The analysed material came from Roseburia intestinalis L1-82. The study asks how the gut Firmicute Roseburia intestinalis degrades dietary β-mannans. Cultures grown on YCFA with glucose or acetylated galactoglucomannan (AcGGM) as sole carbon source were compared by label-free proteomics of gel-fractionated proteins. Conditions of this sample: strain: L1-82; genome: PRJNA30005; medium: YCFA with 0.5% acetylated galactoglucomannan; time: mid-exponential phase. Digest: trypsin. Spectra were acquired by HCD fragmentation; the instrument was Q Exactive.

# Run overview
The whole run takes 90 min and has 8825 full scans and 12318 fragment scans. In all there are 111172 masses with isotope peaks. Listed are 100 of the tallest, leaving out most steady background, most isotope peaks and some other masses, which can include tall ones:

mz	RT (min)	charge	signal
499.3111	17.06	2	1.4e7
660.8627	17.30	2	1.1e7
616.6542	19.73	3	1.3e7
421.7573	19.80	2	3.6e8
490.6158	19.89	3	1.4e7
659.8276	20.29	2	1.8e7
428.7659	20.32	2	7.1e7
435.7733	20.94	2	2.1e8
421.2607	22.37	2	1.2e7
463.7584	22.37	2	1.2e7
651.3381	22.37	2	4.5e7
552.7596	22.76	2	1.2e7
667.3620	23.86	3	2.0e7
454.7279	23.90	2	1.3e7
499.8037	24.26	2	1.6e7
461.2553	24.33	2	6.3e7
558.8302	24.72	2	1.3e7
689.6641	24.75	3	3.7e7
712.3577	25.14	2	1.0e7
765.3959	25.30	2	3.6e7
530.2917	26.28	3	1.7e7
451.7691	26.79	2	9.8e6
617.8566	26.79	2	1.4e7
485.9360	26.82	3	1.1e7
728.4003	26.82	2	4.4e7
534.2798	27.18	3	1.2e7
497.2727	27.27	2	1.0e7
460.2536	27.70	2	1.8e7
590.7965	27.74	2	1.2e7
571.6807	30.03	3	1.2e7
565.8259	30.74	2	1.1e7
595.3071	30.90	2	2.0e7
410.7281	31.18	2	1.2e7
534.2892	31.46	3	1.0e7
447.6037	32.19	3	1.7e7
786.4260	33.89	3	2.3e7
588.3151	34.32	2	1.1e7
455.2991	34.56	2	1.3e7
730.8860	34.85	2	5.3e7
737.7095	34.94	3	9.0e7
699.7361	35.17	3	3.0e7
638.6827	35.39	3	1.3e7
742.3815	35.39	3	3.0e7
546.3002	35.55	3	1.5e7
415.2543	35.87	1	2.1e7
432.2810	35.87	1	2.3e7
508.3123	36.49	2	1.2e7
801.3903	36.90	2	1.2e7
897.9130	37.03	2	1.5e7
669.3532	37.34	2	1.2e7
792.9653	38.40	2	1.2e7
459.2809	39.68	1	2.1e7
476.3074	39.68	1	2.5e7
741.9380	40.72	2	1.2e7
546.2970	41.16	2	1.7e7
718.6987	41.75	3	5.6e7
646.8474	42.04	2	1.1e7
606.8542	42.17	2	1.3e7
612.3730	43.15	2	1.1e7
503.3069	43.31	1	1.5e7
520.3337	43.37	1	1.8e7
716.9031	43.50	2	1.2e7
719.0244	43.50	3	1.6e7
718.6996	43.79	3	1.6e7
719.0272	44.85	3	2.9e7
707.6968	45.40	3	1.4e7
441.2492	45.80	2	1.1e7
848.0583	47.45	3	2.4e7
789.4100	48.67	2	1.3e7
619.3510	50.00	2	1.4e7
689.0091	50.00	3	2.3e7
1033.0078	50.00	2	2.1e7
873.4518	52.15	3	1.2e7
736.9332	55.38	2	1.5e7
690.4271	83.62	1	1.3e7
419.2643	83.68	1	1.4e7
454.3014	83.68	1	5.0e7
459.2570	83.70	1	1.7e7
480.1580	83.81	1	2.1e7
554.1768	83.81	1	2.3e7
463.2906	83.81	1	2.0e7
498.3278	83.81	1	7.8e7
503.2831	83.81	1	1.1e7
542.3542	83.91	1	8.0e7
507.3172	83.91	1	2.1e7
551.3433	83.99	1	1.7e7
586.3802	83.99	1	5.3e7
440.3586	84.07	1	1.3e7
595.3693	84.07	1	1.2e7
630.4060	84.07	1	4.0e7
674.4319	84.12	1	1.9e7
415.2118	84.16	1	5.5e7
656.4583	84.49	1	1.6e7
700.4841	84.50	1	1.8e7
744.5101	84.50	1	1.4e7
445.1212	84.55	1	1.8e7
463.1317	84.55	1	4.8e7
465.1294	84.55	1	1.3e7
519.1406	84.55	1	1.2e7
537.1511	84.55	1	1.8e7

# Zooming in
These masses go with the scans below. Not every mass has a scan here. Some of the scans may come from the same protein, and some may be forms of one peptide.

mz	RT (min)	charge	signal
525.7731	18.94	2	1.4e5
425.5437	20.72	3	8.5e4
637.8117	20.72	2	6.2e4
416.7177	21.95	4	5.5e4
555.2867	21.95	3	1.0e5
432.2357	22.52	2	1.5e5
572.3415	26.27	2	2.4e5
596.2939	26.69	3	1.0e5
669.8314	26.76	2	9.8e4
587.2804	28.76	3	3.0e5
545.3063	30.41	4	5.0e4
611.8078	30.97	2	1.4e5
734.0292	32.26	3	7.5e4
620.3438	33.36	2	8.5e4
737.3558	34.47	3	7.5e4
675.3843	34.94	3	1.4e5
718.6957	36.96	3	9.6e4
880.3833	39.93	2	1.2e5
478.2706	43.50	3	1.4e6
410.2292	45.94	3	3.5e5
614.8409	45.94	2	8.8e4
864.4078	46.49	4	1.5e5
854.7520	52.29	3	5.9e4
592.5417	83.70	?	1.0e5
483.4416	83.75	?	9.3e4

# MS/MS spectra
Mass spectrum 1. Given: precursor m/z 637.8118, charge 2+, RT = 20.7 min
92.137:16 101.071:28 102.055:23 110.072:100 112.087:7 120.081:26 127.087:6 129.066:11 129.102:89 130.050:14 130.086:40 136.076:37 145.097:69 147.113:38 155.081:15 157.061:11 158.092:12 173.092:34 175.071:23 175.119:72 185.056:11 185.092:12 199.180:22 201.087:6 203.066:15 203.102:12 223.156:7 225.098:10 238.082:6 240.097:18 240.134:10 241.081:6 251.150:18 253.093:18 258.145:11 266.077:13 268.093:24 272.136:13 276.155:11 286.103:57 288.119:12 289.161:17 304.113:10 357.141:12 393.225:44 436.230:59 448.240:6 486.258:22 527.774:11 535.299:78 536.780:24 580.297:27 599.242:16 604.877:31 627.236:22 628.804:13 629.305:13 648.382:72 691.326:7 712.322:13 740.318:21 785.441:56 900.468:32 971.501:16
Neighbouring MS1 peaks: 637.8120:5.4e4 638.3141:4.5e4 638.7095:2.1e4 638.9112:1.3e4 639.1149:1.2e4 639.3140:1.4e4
Marked peaks: {"y1": 175.119, "y2": 289.161, "y3": 436.230, "y4": 535.299, "y5": 648.382, "y6": 785.441, "y6++": 393.225, "y7": 900.468, "y8": 971.501, "y8++": 486.258, "y9++": 536.780, "y10++": 580.297, "b2": 203.066, "b3": 304.113, "b6": 627.236, "b7": 740.318, "y1-NH3": 158.092, "y2-NH3": 272.136, "y9-H2O++": 527.774, "b2-H2O": 185.056, "b3-H2O": 286.103, "b4-H2O": 357.141, "a2": 175.071, "a6": 599.242, "a7": 712.322, "precursor-H2O++": 628.804, "TA-CO internal": 145.097, "TA-H2O internal": 155.081, "TA internal": 173.092, "HL-CO internal": 223.156, "DH-CO internal": 225.098, "HL internal": 251.150, "DH internal": 253.093, "TAD internal": 288.119, "H immonium": 110.072, "R-NH3 immonium": 112.087, "F immonium": 120.081, "precursor-H2O++ M+1": 629.305}
Likeliest peptide: DSTADHLVFNR
Confidence: 0.99
Competing matches: -

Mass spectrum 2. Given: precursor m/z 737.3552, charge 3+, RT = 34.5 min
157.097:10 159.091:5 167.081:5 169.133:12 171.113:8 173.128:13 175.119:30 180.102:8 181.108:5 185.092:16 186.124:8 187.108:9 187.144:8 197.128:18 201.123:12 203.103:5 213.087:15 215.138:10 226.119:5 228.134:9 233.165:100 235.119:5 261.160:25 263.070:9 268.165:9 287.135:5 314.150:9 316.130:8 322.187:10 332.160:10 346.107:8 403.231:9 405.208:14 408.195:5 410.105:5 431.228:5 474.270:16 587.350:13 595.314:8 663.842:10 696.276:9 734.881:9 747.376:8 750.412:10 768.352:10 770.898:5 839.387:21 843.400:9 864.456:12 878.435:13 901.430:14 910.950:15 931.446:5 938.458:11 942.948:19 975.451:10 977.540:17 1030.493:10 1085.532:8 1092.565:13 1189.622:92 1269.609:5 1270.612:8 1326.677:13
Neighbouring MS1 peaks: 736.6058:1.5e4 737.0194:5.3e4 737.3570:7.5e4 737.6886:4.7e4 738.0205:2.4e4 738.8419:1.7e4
Marked peaks: none made
Likeliest peptide: unassigned

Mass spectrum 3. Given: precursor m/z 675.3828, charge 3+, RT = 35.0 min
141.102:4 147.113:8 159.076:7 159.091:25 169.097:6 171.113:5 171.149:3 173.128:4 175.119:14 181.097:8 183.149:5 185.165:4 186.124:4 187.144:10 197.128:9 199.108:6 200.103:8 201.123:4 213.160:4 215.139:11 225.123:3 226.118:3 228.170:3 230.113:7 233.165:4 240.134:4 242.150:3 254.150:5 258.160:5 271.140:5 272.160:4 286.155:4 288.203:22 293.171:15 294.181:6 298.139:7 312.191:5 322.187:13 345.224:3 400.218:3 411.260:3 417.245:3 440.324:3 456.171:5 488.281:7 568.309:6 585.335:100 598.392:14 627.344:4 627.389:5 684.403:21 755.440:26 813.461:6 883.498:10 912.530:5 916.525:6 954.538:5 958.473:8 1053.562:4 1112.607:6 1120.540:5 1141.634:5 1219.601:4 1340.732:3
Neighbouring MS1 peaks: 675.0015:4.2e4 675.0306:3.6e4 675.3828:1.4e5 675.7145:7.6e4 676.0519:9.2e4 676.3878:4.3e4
Marked peaks: {"y1": 175.119, "y2": 288.203, "y3": 417.245, "y4": 488.281, "y5": 585.335, "y5++": 293.171, "y6": 684.403, "y7": 755.440, "y8": 883.498, "y9": 954.538, "y11": 1112.607, "b2": 228.170, "b7": 813.461, "b8": 912.530, "b11": 1141.634, "b13": 1340.732, "y3-NH3": 400.218, "y5-NH3": 568.309, "b10-NH3": 1053.562, "PA-CO internal": 141.102, "GT internal": 159.076, "PA internal": 169.097, "AV internal": 171.113, "KG internal": 186.124, "TI-CO internal": 187.144, "VP internal": 197.128, "AQ internal": 200.103, "TI internal": 215.139, "SAA internal": 230.113, "IQ internal": 242.150, "GTI-H2O internal": 254.150, "WV-CO internal": 258.160, "AAQ internal": 271.140, "GTI internal": 272.160, "WV internal": 286.155, "PAE internal": 298.139, "W immonium": 159.091}
Likeliest peptide: VKGTIQWVSAAQAVPAEIR
Confidence: 0.99
Competing matches: -

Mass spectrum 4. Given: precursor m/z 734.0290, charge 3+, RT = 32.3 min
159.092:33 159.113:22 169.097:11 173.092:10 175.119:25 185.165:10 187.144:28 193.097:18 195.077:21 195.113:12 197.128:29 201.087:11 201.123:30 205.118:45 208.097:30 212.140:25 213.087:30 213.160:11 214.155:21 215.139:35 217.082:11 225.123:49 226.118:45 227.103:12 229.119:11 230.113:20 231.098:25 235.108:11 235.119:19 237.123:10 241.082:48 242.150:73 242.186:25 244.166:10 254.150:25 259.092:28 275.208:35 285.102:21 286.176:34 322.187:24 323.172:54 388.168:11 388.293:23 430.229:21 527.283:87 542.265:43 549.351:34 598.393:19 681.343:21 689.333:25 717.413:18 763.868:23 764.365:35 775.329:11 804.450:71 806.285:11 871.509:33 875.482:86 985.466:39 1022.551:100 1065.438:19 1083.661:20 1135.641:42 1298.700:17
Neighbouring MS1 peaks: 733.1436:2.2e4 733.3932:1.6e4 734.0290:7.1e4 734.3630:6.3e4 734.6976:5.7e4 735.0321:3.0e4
Marked peaks: {"y2": 275.208, "y3": 388.293, "y6": 717.413, "y7": 804.450, "y8": 875.482, "y9": 1022.551, "y10": 1135.641, "y11": 1298.700, "b2": 242.150, "b9": 1065.438, "b2-NH3": 225.123, "a2": 214.155, "ASA internal": 230.113}
Likeliest peptide: LQEEETDGYLFASAEEIKK
Confidence: 0.99
Competing matches: -

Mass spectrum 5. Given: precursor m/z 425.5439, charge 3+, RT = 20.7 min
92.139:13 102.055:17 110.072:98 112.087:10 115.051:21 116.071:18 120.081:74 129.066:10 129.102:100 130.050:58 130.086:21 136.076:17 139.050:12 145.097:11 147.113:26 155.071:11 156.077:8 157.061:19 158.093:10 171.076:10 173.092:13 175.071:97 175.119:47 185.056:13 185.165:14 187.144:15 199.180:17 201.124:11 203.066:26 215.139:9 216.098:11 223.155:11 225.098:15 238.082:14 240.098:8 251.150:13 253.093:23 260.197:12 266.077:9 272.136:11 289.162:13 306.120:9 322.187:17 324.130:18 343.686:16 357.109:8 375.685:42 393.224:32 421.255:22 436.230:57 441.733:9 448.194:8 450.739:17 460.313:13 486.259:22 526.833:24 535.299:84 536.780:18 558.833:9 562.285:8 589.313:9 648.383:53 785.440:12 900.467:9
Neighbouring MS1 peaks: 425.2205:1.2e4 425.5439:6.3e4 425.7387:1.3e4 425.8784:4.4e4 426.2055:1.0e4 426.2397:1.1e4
The same neutral mass as scan 1, in a different charge state and at about the same time. Shared peaks include that scan's y3, y4, y5, y6, y6++, y7, y8++ and y9++.
Marked peaks: {"y1": 175.119, "y2": 289.162, "y3": 436.230, "y4": 535.299, "y5": 648.383, "y6": 785.440, "y6++": 393.224, "y7": 900.467, "y7++": 450.739, "y8++": 486.259, "y9++": 536.780, "b2": 203.066, "y1-NH3": 158.093, "y2-NH3": 272.136, "y7-H2O++": 441.733, "b2-H2O": 185.056, "a2": 175.071, "TA-CO internal": 145.097, "TA internal": 173.092, "HL-CO internal": 223.155, "DH-CO internal": 225.098, "HL internal": 251.150, "DH internal": 253.093, "ADH internal": 324.130, "H immonium": 110.072, "R-NH3 immonium": 112.087, "F immonium": 120.081}
Likeliest peptide: DSTADHLVFNR
Confidence: 0.99
Competing matches: -

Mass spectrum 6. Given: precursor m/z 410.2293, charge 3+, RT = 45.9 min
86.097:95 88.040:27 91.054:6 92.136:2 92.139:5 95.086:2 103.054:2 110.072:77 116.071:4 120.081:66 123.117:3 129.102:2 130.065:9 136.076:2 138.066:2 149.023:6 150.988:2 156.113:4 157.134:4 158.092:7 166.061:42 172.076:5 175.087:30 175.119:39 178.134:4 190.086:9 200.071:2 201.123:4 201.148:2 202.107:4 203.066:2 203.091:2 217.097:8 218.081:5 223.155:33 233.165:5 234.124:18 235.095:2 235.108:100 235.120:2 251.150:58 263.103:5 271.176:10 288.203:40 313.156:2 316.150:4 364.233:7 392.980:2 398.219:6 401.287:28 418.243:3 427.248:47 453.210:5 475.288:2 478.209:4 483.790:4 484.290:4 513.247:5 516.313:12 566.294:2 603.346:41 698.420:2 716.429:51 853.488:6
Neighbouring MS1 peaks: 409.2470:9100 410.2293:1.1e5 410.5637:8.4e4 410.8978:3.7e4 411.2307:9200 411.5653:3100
Marked peaks: {"y1": 175.119, "y2": 288.203, "y3": 401.287, "y3++": 201.148, "y4": 516.313, "y5": 603.346, "y6": 716.429, "y7": 853.488, "y7++": 427.248, "y8++": 483.790, "b2": 263.103, "b4": 513.247, "y1-NH3": 158.092, "y2-NH3": 271.176, "y6-H2O": 698.420, "y7-H2O++": 418.243, "a1": 88.040, "a2": 235.108, "IS internal": 201.123, "SD internal": 203.066, "IH-CO internal": 223.155, "IH internal": 251.150, "ISD internal": 316.150, "IHI internal": 364.233, "FIH internal": 398.219, "HISD internal": 453.210, "L/I immonium": 86.097, "H immonium": 110.072, "F immonium": 120.081, "y8++ M+1": 484.290}
Likeliest peptide: DFIHISDILR
Confidence: 0.99
Competing matches: -

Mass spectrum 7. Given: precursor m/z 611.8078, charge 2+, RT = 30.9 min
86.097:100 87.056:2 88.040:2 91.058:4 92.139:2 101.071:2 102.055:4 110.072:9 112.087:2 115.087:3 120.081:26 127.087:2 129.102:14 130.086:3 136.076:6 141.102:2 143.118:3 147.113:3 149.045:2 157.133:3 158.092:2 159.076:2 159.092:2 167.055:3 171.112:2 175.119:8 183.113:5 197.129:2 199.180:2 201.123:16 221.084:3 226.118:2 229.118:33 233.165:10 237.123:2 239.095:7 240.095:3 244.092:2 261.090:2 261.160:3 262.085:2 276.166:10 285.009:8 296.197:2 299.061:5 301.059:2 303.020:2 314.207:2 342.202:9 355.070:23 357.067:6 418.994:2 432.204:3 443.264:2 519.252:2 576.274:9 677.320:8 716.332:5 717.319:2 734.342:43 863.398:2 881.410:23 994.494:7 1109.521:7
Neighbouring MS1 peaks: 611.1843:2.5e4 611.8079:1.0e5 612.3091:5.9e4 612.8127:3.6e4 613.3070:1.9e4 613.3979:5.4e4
Marked peaks: {"y1": 175.119, "y2": 276.166, "y4": 519.252, "y5": 576.274, "y6": 677.320, "y7": 734.342, "y8": 881.410, "y9": 994.494, "y10": 1109.521, "b2": 229.118, "b3": 342.202, "y1-NH3": 158.092, "y7-H2O": 716.332, "y7-NH3": 717.319, "y8-H2O": 863.398, "y8-H2O++": 432.204, "a2": 201.123, "a3": 314.207, "GT internal": 159.076, "LF-CO internal": 233.165, "NE internal": 244.092, "LF internal": 261.160, "L/I immonium": 86.097, "N immonium": 87.056, "D immonium": 88.040, "E immonium": 102.055, "R-NH3 immonium": 112.087, "F immonium": 120.081}
Likeliest peptide: IDLFGTGNETR
Confidence: 0.99
Competing matches: -

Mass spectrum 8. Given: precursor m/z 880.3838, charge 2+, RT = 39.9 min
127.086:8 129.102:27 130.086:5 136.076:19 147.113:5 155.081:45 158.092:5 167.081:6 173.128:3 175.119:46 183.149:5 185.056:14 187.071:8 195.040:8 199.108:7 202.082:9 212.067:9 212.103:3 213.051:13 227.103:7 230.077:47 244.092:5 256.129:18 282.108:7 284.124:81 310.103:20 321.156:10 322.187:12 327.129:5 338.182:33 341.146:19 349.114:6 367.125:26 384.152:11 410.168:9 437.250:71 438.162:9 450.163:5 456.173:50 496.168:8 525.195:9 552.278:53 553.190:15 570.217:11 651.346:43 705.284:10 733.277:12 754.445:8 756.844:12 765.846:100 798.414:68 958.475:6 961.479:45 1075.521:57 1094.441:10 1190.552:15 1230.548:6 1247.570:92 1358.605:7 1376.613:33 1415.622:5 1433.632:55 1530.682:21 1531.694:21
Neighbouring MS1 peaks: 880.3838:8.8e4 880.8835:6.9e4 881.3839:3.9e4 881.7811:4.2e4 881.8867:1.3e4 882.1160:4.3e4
Marked peaks: {"y1": 175.119, "y2": 338.182, "y3": 437.250, "y4": 552.278, "y5": 651.346, "y6": 798.414, "y7": 961.479, "y8": 1075.521, "y9": 1190.552, "y10": 1247.570, "y11": 1376.613, "y12": 1433.632, "y13": 1530.682, "y13++": 765.846, "b2": 230.077, "b3": 327.129, "b4": 384.152, "b6": 570.217, "y1-NH3": 158.092, "y2-NH3": 321.156, "y10-NH3": 1230.548, "y11-H2O": 1358.605, "y12-H2O": 1415.622, "y13-H2O++": 756.844, "b2-H2O": 212.067, "b2-NH3": 213.051, "b3-NH3": 310.103, "b4-NH3": 367.125, "b5-NH3": 496.168, "b6-NH3": 553.190, "a2": 202.082, "PG-CO internal": 127.086, "PG internal": 155.081, "GE internal": 187.071, "NP internal": 212.103, "GEG internal": 244.092, "PGE internal": 284.124, "PGEG internal": 341.146, "GDNY internal": 450.163, "PGEGD internal": 456.173, "Y immonium": 136.076, "y13 M+1": 1531.694}
Likeliest peptide: DNPGEGDNYFVDVYR
Confidence: 0.99
Competing matches: -

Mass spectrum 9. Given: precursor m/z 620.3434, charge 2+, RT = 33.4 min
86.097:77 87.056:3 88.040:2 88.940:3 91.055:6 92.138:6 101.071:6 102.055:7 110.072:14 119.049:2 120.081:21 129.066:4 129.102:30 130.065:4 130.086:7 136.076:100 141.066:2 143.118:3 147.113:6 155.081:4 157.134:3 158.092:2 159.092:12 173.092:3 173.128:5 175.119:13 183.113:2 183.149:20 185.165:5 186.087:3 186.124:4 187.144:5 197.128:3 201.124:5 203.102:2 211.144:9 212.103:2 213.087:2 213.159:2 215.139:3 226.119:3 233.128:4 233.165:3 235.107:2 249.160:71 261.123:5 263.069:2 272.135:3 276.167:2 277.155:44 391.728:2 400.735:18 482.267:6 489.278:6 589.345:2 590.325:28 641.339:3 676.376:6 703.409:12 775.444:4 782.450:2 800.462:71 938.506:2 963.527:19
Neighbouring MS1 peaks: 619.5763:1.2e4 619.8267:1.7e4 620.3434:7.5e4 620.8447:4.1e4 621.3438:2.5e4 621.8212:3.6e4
Marked peaks: {"y1": 175.119, "y4": 489.278, "y5": 590.325, "y6": 703.409, "y7": 800.462, "y7++": 400.735, "y8": 963.527, "y8++": 482.267, "b2": 277.155, "y1-NH3": 158.092, "y2-NH3": 272.135, "y7-H2O": 782.450, "y7-H2O++": 391.728, "a2": 249.160, "SL-CO internal": 173.128, "SL-H2O internal": 183.113, "PI-CO internal": 183.149, "IT-CO internal": 187.144, "IT-H2O internal": 197.128, "SL internal": 201.124, "PI internal": 211.144, "IT internal": 215.139, "YP-CO internal": 233.128, "YP internal": 261.123, "L/I immonium": 86.097, "N immonium": 87.056, "Y immonium": 136.076}
Likeliest peptide: LYYPITSLNR
Confidence: 0.99
Competing matches: -
Further peaks fit a co-eluting peptide: AGATYVSPFLGR, 2+, precursor 619.83. Ions: b2 129.066, y5 589.345, y6 676.376, y7 775.444, y8 938.506

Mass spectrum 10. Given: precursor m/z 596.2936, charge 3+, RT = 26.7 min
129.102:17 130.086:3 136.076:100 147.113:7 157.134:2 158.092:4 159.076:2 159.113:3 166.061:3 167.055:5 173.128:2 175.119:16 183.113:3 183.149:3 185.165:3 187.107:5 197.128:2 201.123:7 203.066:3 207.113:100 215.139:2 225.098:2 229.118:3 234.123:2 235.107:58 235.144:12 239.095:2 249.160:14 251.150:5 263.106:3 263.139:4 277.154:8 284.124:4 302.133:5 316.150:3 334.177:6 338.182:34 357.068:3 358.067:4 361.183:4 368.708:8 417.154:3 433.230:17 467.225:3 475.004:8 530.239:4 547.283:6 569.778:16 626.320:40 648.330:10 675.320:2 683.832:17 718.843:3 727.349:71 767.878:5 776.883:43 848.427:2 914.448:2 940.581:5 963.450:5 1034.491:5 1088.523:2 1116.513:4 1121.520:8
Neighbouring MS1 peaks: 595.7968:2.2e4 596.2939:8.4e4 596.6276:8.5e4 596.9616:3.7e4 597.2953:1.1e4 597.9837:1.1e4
Marked peaks: {"y1": 175.119, "y2": 338.182, "y3": 467.225, "y5++": 368.708, "y6++": 433.230, "y9++": 569.778, "y10++": 626.320, "y11++": 683.832, "y12++": 727.349, "y13++": 776.883, "b2": 235.107, "b3": 334.177, "y1-NH3": 158.092, "y6-NH3": 848.427, "y7-NH3": 963.450, "y8-NH3": 1034.491, "y9-NH3": 1121.520, "y11-NH3++": 675.320, "y13-H2O++": 767.878, "a2": 207.113, "SA internal": 159.076, "VS-CO internal": 159.113, "LS-CO internal": 173.128, "LS-H2O internal": 183.113, "VS internal": 187.107, "LS internal": 201.123, "SD internal": 203.066, "DL internal": 229.118, "YV-CO internal": 235.144, "YV internal": 263.139, "VSD-H2O internal": 284.124, "VSD internal": 302.133, "SDL internal": 316.150, "Y immonium": 136.076}
Likeliest peptide: AYVSDLSADEIREYR
Confidence: 0.99
Competing matches: -

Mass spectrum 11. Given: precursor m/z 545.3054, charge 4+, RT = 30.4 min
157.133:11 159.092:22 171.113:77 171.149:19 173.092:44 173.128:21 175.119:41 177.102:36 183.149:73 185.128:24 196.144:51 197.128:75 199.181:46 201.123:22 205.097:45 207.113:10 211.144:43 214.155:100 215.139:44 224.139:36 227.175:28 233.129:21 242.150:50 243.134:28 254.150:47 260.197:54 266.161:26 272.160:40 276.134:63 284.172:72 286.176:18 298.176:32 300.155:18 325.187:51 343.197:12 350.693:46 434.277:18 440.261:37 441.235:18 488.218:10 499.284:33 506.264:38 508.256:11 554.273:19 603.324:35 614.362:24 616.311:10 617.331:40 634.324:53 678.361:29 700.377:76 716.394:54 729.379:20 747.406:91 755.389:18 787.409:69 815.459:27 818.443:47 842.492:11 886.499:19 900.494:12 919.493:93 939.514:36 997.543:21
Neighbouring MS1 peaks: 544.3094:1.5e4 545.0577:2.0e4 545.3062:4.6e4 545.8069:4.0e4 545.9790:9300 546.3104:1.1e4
Marked peaks: {"y2": 284.172, "y4": 440.261, "y5": 603.324, "y6": 700.377, "y6++": 350.693, "y7": 787.409, "y8": 900.494, "y9": 997.543, "b2": 242.150, "y2-H2O": 266.161, "b2-H2O": 224.139, "b4-H2O": 434.277, "a2": 214.155, "PIS internal": 298.176, "DAL internal": 300.155, "PITE internal": 441.235, "PYGVH internal": 554.273}
Likeliest peptide: QLPITEKDALAPISPYGVHK with an M+1 precursor
Confidence: 0.90
Competing matches: -

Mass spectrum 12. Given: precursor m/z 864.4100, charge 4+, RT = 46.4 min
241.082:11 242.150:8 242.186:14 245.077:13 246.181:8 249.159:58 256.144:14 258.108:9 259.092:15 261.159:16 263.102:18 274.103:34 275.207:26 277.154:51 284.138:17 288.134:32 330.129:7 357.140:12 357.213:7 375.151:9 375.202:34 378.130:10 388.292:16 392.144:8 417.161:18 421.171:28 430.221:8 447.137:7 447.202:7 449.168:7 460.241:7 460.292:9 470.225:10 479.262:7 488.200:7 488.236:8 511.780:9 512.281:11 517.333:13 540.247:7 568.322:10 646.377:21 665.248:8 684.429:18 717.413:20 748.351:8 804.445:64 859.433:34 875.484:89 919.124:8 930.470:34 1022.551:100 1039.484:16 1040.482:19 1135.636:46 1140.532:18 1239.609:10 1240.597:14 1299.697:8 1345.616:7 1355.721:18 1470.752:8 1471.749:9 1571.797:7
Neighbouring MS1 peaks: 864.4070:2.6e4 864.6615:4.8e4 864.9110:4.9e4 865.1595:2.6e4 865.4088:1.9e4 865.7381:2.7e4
Marked peaks: {"y2": 275.207, "y3": 388.292, "y4": 517.333, "y5": 646.377, "y6": 717.413, "y7": 804.445, "y8": 875.484, "y9": 1022.551, "y9++": 511.780, "y10": 1135.636, "y10++": 568.322, "y12": 1355.721, "y13": 1470.752, "y14": 1571.797, "b4": 421.171, "b3-H2O": 288.134, "EE-H2O internal": 241.082, "LQ internal": 242.150, "LK internal": 242.186, "DE internal": 245.077, "YL-CO internal": 249.159, "QE internal": 258.108, "EE internal": 259.092, "DF internal": 263.102, "SAD internal": 274.103, "YL internal": 277.154, "AEE internal": 330.129, "DLK internal": 357.213, "DFD internal": 378.130, "FDE internal": 392.144, "SAEE internal": 417.161, "DESD internal": 447.137, "ADFD internal": 449.168, "y9++ M+1": 512.281, "y13 M+1": 1471.749}
Likeliest peptide: FSADFDESDLKLQEEETDGYLFASAEEIKK
Confidence: 0.45
Competing matches: FSADFDESDIKLQEEETDGYLFASAEEIKK, 0.45
Further peaks fit a co-eluting peptide: LFNIVTPDNAYFGQK, 2+, precursor 863.95. Ions: b2 261.159, b3 375.202, y4 479.262, y9 1039.484, y10 1140.532

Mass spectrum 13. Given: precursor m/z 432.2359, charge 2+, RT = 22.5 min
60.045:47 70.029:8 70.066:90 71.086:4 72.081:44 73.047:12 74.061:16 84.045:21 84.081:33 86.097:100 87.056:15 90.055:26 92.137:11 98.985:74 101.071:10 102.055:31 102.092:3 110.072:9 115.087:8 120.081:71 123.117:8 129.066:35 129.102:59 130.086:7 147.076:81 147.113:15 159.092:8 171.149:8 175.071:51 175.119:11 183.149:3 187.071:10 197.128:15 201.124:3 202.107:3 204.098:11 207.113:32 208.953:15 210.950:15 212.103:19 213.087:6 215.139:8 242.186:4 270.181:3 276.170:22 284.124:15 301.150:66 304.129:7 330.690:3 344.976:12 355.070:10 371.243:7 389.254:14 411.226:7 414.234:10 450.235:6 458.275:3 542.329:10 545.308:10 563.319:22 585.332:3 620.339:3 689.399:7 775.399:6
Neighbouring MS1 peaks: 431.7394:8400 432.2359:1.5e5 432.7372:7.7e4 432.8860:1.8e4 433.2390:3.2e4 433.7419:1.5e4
Marked peaks: {"y1": 90.055, "y2": 204.098, "y3": 301.150, "y4": 414.234, "y5": 542.329, "y6": 689.399, "b2": 175.071, "b4": 450.235, "b5": 563.319, "b6++": 330.690, "y2-NH3": 187.071, "y3-NH3": 284.124, "b3-H2O": 304.129, "b5-H2O": 545.308, "a1": 60.045, "a2": 147.076, "PN internal": 212.103, "KL internal": 242.186, "FK internal": 276.170, "FKL internal": 389.254, "P immonium": 70.066, "K-NH3 immonium": 84.081, "L/I immonium": 86.097, "N immonium": 87.056, "F immonium": 120.081}
Likeliest peptide: SSFKLPNA
Confidence: 0.99
Competing matches: -

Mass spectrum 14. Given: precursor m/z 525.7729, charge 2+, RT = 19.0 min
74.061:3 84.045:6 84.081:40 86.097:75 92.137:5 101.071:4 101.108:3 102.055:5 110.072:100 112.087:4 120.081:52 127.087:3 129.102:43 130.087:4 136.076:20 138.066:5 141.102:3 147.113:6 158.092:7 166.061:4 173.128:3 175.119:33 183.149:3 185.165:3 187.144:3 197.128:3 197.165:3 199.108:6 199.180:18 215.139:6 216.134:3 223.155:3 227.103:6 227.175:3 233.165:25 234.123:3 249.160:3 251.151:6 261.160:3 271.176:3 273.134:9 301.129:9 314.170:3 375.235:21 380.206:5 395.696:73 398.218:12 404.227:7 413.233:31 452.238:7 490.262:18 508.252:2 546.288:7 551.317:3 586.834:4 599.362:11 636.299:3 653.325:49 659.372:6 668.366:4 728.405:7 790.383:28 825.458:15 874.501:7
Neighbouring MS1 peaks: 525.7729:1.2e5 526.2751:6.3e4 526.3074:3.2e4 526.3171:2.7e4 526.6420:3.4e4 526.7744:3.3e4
Marked peaks: {"y1": 175.119, "y3": 375.235, "y4": 490.262, "y5": 653.325, "y6": 790.383, "y6++": 395.696, "y7++": 452.238, "b2": 261.160, "b3": 398.218, "y1-NH3": 158.092, "y2-NH3": 271.176, "y5-NH3": 636.299, "b3-H2O": 380.206, "a2": 233.165, "LH-CO internal": 223.155, "LH internal": 251.151, "HY-CO internal": 273.134, "HY internal": 301.129, "L/I immonium": 86.097, "H immonium": 110.072, "R-NH3 immonium": 112.087, "F immonium": 120.081, "Y immonium": 136.076}
Likeliest peptide: FLHYDSIR
Confidence: 0.99
Competing matches: -

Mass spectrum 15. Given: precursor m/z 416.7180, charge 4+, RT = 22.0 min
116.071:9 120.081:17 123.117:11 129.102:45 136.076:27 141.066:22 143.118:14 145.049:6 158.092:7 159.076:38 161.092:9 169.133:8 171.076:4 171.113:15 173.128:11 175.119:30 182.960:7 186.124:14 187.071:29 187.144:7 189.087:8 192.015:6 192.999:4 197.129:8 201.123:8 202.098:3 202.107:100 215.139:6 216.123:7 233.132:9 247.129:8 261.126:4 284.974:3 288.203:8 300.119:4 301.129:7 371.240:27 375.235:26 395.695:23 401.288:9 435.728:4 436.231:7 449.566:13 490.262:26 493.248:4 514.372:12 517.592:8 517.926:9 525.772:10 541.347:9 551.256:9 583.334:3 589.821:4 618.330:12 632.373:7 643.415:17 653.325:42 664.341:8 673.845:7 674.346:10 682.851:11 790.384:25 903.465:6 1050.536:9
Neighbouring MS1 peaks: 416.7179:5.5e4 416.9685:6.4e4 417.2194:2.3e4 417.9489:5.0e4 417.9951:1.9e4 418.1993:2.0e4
Compared with scan 14, the neutral mass is about 613.31 Da heavier. Shared peaks include that scan's y1, y3, y4, y5, y6 and y6++.
Marked peaks: {"y1": 175.119, "y2": 288.203, "y3": 375.235, "y4": 490.262, "y5": 653.325, "y6": 790.384, "y6++": 395.695, "y7": 903.465, "y8": 1050.536, "y8++": 525.772, "y9++": 589.821, "y10++": 618.330, "y11++": 682.851, "y13+++": 517.592, "b2": 171.113, "y1-NH3": 158.092, "y11-H2O++": 673.845, "a2": 143.118, "F immonium": 120.081, "Y immonium": 136.076, "y13+++ M+1": 517.926, "y11-H2O++ M+1": 674.346}
Likeliest peptide: LGEEGKFLHYDSIR
Confidence: 0.99
Competing matches: -

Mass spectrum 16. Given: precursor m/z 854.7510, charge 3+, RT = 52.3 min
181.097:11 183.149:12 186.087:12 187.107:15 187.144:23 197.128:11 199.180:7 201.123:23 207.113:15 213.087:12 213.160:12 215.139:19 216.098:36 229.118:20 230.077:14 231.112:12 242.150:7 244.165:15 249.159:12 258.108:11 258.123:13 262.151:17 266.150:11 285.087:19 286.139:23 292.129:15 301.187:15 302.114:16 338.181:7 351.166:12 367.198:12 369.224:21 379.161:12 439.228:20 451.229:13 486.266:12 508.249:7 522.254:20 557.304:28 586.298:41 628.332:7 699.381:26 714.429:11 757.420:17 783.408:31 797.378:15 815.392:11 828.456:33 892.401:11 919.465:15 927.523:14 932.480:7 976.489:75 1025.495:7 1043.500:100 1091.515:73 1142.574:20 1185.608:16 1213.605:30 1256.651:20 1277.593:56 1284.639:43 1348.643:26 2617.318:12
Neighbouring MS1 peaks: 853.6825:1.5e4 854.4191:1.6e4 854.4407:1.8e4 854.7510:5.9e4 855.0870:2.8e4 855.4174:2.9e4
Marked peaks: {"y2": 338.181, "y3": 439.228, "y4": 586.298, "y5": 699.381, "y7": 919.465, "y8": 976.489, "y9": 1091.515, "y10": 1277.593, "y11": 1348.643, "b7": 815.392, "b9": 1043.500, "b9++": 522.254, "b10": 1142.574, "b11": 1213.605, "b12": 1284.639, "y7-H2O++": 451.229, "b7-H2O": 797.378, "b9-H2O": 1025.495, "a2": 215.139, "a11": 1185.608, "a12": 1256.651, "LD-CO internal": 201.123, "LD internal": 229.118, "DGG internal": 230.077, "VAA internal": 242.150, "AW internal": 258.123, "GLD internal": 286.139, "WD internal": 302.114}
Likeliest peptide: EIREETGLDVAAWDGGYLFTYR with an M+1 precursor
Confidence: 0.99
Competing matches: -

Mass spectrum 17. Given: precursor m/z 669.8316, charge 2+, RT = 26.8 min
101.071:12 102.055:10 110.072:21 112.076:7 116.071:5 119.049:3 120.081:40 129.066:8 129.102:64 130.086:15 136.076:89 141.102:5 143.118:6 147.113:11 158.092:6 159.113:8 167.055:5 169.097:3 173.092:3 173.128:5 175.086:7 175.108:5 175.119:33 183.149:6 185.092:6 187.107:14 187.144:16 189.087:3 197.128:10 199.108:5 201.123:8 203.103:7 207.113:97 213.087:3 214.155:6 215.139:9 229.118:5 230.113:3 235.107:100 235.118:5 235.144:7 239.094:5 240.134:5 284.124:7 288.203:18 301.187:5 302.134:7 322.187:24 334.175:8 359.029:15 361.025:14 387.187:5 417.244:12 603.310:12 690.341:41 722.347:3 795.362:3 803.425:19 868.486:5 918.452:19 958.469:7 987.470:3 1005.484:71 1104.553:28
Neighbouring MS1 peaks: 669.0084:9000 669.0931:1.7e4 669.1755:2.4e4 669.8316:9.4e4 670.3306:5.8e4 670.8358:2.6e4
Against scan 10, the neutral mass is about 448.21 Da lighter. Shared peaks include scan 10's b2, b3 and y1.
Marked peaks: {"y1": 175.119, "y2": 288.203, "y3": 417.244, "y5": 603.310, "y6": 690.341, "y7": 803.425, "y8": 918.452, "y9": 1005.484, "y10": 1104.553, "b2": 235.107, "b3": 334.175, "y1-NH3": 158.092, "y9-H2O": 987.470, "a2": 207.113, "VS-CO internal": 159.113, "VS-H2O internal": 169.097, "LS-CO internal": 173.128, "VS internal": 187.107, "LS internal": 201.123, "DL internal": 229.118, "VSD-H2O internal": 284.124, "VSD internal": 302.134, "DLSA internal": 387.187, "E immonium": 102.055, "Y immonium": 136.076}
Likeliest peptide: AYVSDLSADEIR
Confidence: 0.99
Competing matches: -

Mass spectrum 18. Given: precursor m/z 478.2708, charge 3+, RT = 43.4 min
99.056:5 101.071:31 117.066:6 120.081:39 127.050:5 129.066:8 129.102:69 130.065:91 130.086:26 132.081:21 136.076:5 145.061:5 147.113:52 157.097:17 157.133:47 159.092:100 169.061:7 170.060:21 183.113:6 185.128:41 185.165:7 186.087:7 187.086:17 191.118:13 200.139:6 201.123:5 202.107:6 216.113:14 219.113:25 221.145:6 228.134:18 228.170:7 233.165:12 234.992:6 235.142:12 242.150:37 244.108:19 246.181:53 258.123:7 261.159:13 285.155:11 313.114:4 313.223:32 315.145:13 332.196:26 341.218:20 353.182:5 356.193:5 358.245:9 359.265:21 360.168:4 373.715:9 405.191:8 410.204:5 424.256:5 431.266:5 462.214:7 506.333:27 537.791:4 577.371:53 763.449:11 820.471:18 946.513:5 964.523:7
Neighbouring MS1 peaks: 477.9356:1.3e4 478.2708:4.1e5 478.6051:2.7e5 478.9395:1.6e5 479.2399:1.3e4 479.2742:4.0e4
Marked peaks: {"y1": 147.113, "y2": 246.181, "b2": 228.134, "b3": 341.218, "y1-H2O": 129.102, "y1-NH3": 130.086, "y2-H2O": 228.170, "b7-H2O": 820.471, "a2": 200.139, "a3": 313.223, "NLQ internal": 356.193, "Q immonium": 101.071, "Y immonium": 136.076}
Likeliest peptide: LNLQQQLYDAVK
Confidence: 0.55
Competing matches: -

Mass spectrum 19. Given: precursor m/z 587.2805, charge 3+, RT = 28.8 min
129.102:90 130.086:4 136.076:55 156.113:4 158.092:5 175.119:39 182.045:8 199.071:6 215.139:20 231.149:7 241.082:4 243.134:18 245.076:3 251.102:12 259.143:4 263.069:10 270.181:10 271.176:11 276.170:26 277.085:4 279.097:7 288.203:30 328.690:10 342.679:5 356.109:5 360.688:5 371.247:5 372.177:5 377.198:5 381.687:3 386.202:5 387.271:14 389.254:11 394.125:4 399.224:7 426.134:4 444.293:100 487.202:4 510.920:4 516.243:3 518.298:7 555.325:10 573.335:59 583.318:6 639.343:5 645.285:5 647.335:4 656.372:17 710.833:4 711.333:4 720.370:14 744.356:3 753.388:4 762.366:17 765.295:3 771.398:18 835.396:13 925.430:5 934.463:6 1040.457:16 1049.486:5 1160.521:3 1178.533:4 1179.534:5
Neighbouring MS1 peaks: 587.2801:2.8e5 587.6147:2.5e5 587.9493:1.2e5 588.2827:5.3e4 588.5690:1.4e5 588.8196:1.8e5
Marked peaks: none made
Likeliest peptide: unassigned

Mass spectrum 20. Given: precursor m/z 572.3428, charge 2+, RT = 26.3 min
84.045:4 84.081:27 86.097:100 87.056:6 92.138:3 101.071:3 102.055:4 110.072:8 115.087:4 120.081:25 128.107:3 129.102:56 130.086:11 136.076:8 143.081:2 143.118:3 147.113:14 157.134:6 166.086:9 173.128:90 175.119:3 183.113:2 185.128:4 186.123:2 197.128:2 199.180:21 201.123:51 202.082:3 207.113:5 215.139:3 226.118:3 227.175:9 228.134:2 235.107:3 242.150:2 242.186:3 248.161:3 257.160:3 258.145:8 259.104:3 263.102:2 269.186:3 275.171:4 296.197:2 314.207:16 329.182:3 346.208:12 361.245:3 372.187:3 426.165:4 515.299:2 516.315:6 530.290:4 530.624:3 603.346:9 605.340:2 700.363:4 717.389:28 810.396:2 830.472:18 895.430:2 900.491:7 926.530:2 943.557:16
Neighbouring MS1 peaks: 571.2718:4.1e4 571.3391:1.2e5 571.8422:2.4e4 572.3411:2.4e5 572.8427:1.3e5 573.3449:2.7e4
Marked peaks: {"y1": 147.113, "y2": 275.171, "y3": 346.208, "y5": 516.315, "y6": 603.346, "y7": 717.389, "y8": 830.472, "y9": 943.557, "b2": 201.123, "b3": 314.207, "y1-H2O": 129.102, "y1-NH3": 130.086, "y2-H2O": 257.160, "y2-NH3": 258.145, "y3-NH3": 329.182, "y7-NH3": 700.363, "y9-NH3": 926.530, "b2-H2O": 183.113, "b3-H2O": 296.197, "a2": 173.128, "LA-CO internal": 157.134, "LA internal": 185.128, "IL-CO internal": 199.180, "NS internal": 202.082, "IL internal": 227.175, "LN internal": 228.134, "GLA internal": 242.150, "NSG internal": 259.104, "LNSG internal": 372.187, "Q-NH3 immonium": 84.045, "K-NH3 immonium": 84.081, "L/I immonium": 86.097, "N immonium": 87.056, "Q immonium": 101.071}
Likeliest peptide: SILLNSGLAQK
Confidence: 0.99
Competing matches: -

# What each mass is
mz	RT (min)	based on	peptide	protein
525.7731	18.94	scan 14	FLHYDSIR	idi
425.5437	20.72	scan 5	DSTADHLVFNR	glnS
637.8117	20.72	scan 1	DSTADHLVFNR	glnS
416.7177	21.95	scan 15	LGEEGKFLHYDSIR	idi
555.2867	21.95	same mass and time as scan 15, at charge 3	LGEEGKFLHYDSIR	idi
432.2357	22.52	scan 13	SSFKLPNA	glnS
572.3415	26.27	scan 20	SILLNSGLAQK	glnS
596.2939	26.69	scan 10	AYVSDLSADEIREYR	glnS
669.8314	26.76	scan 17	AYVSDLSADEIR	glnS
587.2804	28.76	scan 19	unknown	-
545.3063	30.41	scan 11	QLPITEKDALAPISPYGVHK with an M+1 precursor	NAD-dependent epimerase/dehydratase family protein (A0A413SJB5)
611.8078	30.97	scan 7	IDLFGTGNETR	NAD-dependent epimerase/dehydratase family protein (A0A413SJB5)
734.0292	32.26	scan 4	LQEEETDGYLFASAEEIKK	idi
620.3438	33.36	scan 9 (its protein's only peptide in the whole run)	LYYPITSLNR	Uncharacterized protein (C7GFV0) (rests on one peptide)
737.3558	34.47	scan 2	unknown	-
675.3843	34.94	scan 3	VKGTIQWVSAAQAVPAEIR	glnS
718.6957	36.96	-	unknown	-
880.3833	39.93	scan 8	DNPGEGDNYFVDVYR	idi
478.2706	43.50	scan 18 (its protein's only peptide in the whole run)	LNLQQQLYDAVK (uncertain)	csm4, if the peptide is right (rests on one peptide)
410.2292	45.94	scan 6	DFIHISDILR	NAD-dependent epimerase/dehydratase family protein (A0A413SJB5)
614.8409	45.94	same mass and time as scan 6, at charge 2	DFIHISDILR	NAD-dependent epimerase/dehydratase family protein (A0A413SJB5)
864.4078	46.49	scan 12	FSADFDESDLKLQEEETDGYLFASAEEIKK (I or L uncertain)	idi
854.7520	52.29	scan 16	EIREETGLDVAAWDGGYLFTYR with an M+1 precursor	idi
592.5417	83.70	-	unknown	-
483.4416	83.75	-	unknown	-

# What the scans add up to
- Scans 1, 3, 5, 10, 13, 17 and 20: 6 peptides of Glutamine--tRNA ligase (glnS, C7GGI6). These scans cover residues 46-56, 119-133, 460-478, 539-549 and 555-562 of its 562 residues.
- Scans 4, 8, 12, 14, 15 and 16: 6 peptides of Hydrolase, NUDIX family (idi, C7GD95). These scans cover residues 102-123 and 125-183 of its 187 residues.
- Scans 6, 7 and 11: 3 peptides of NAD-dependent epimerase/dehydratase family protein (DW927_08015, A0A413SJB5). These scans cover residues 126-145 and 194-214 of its 304 residues.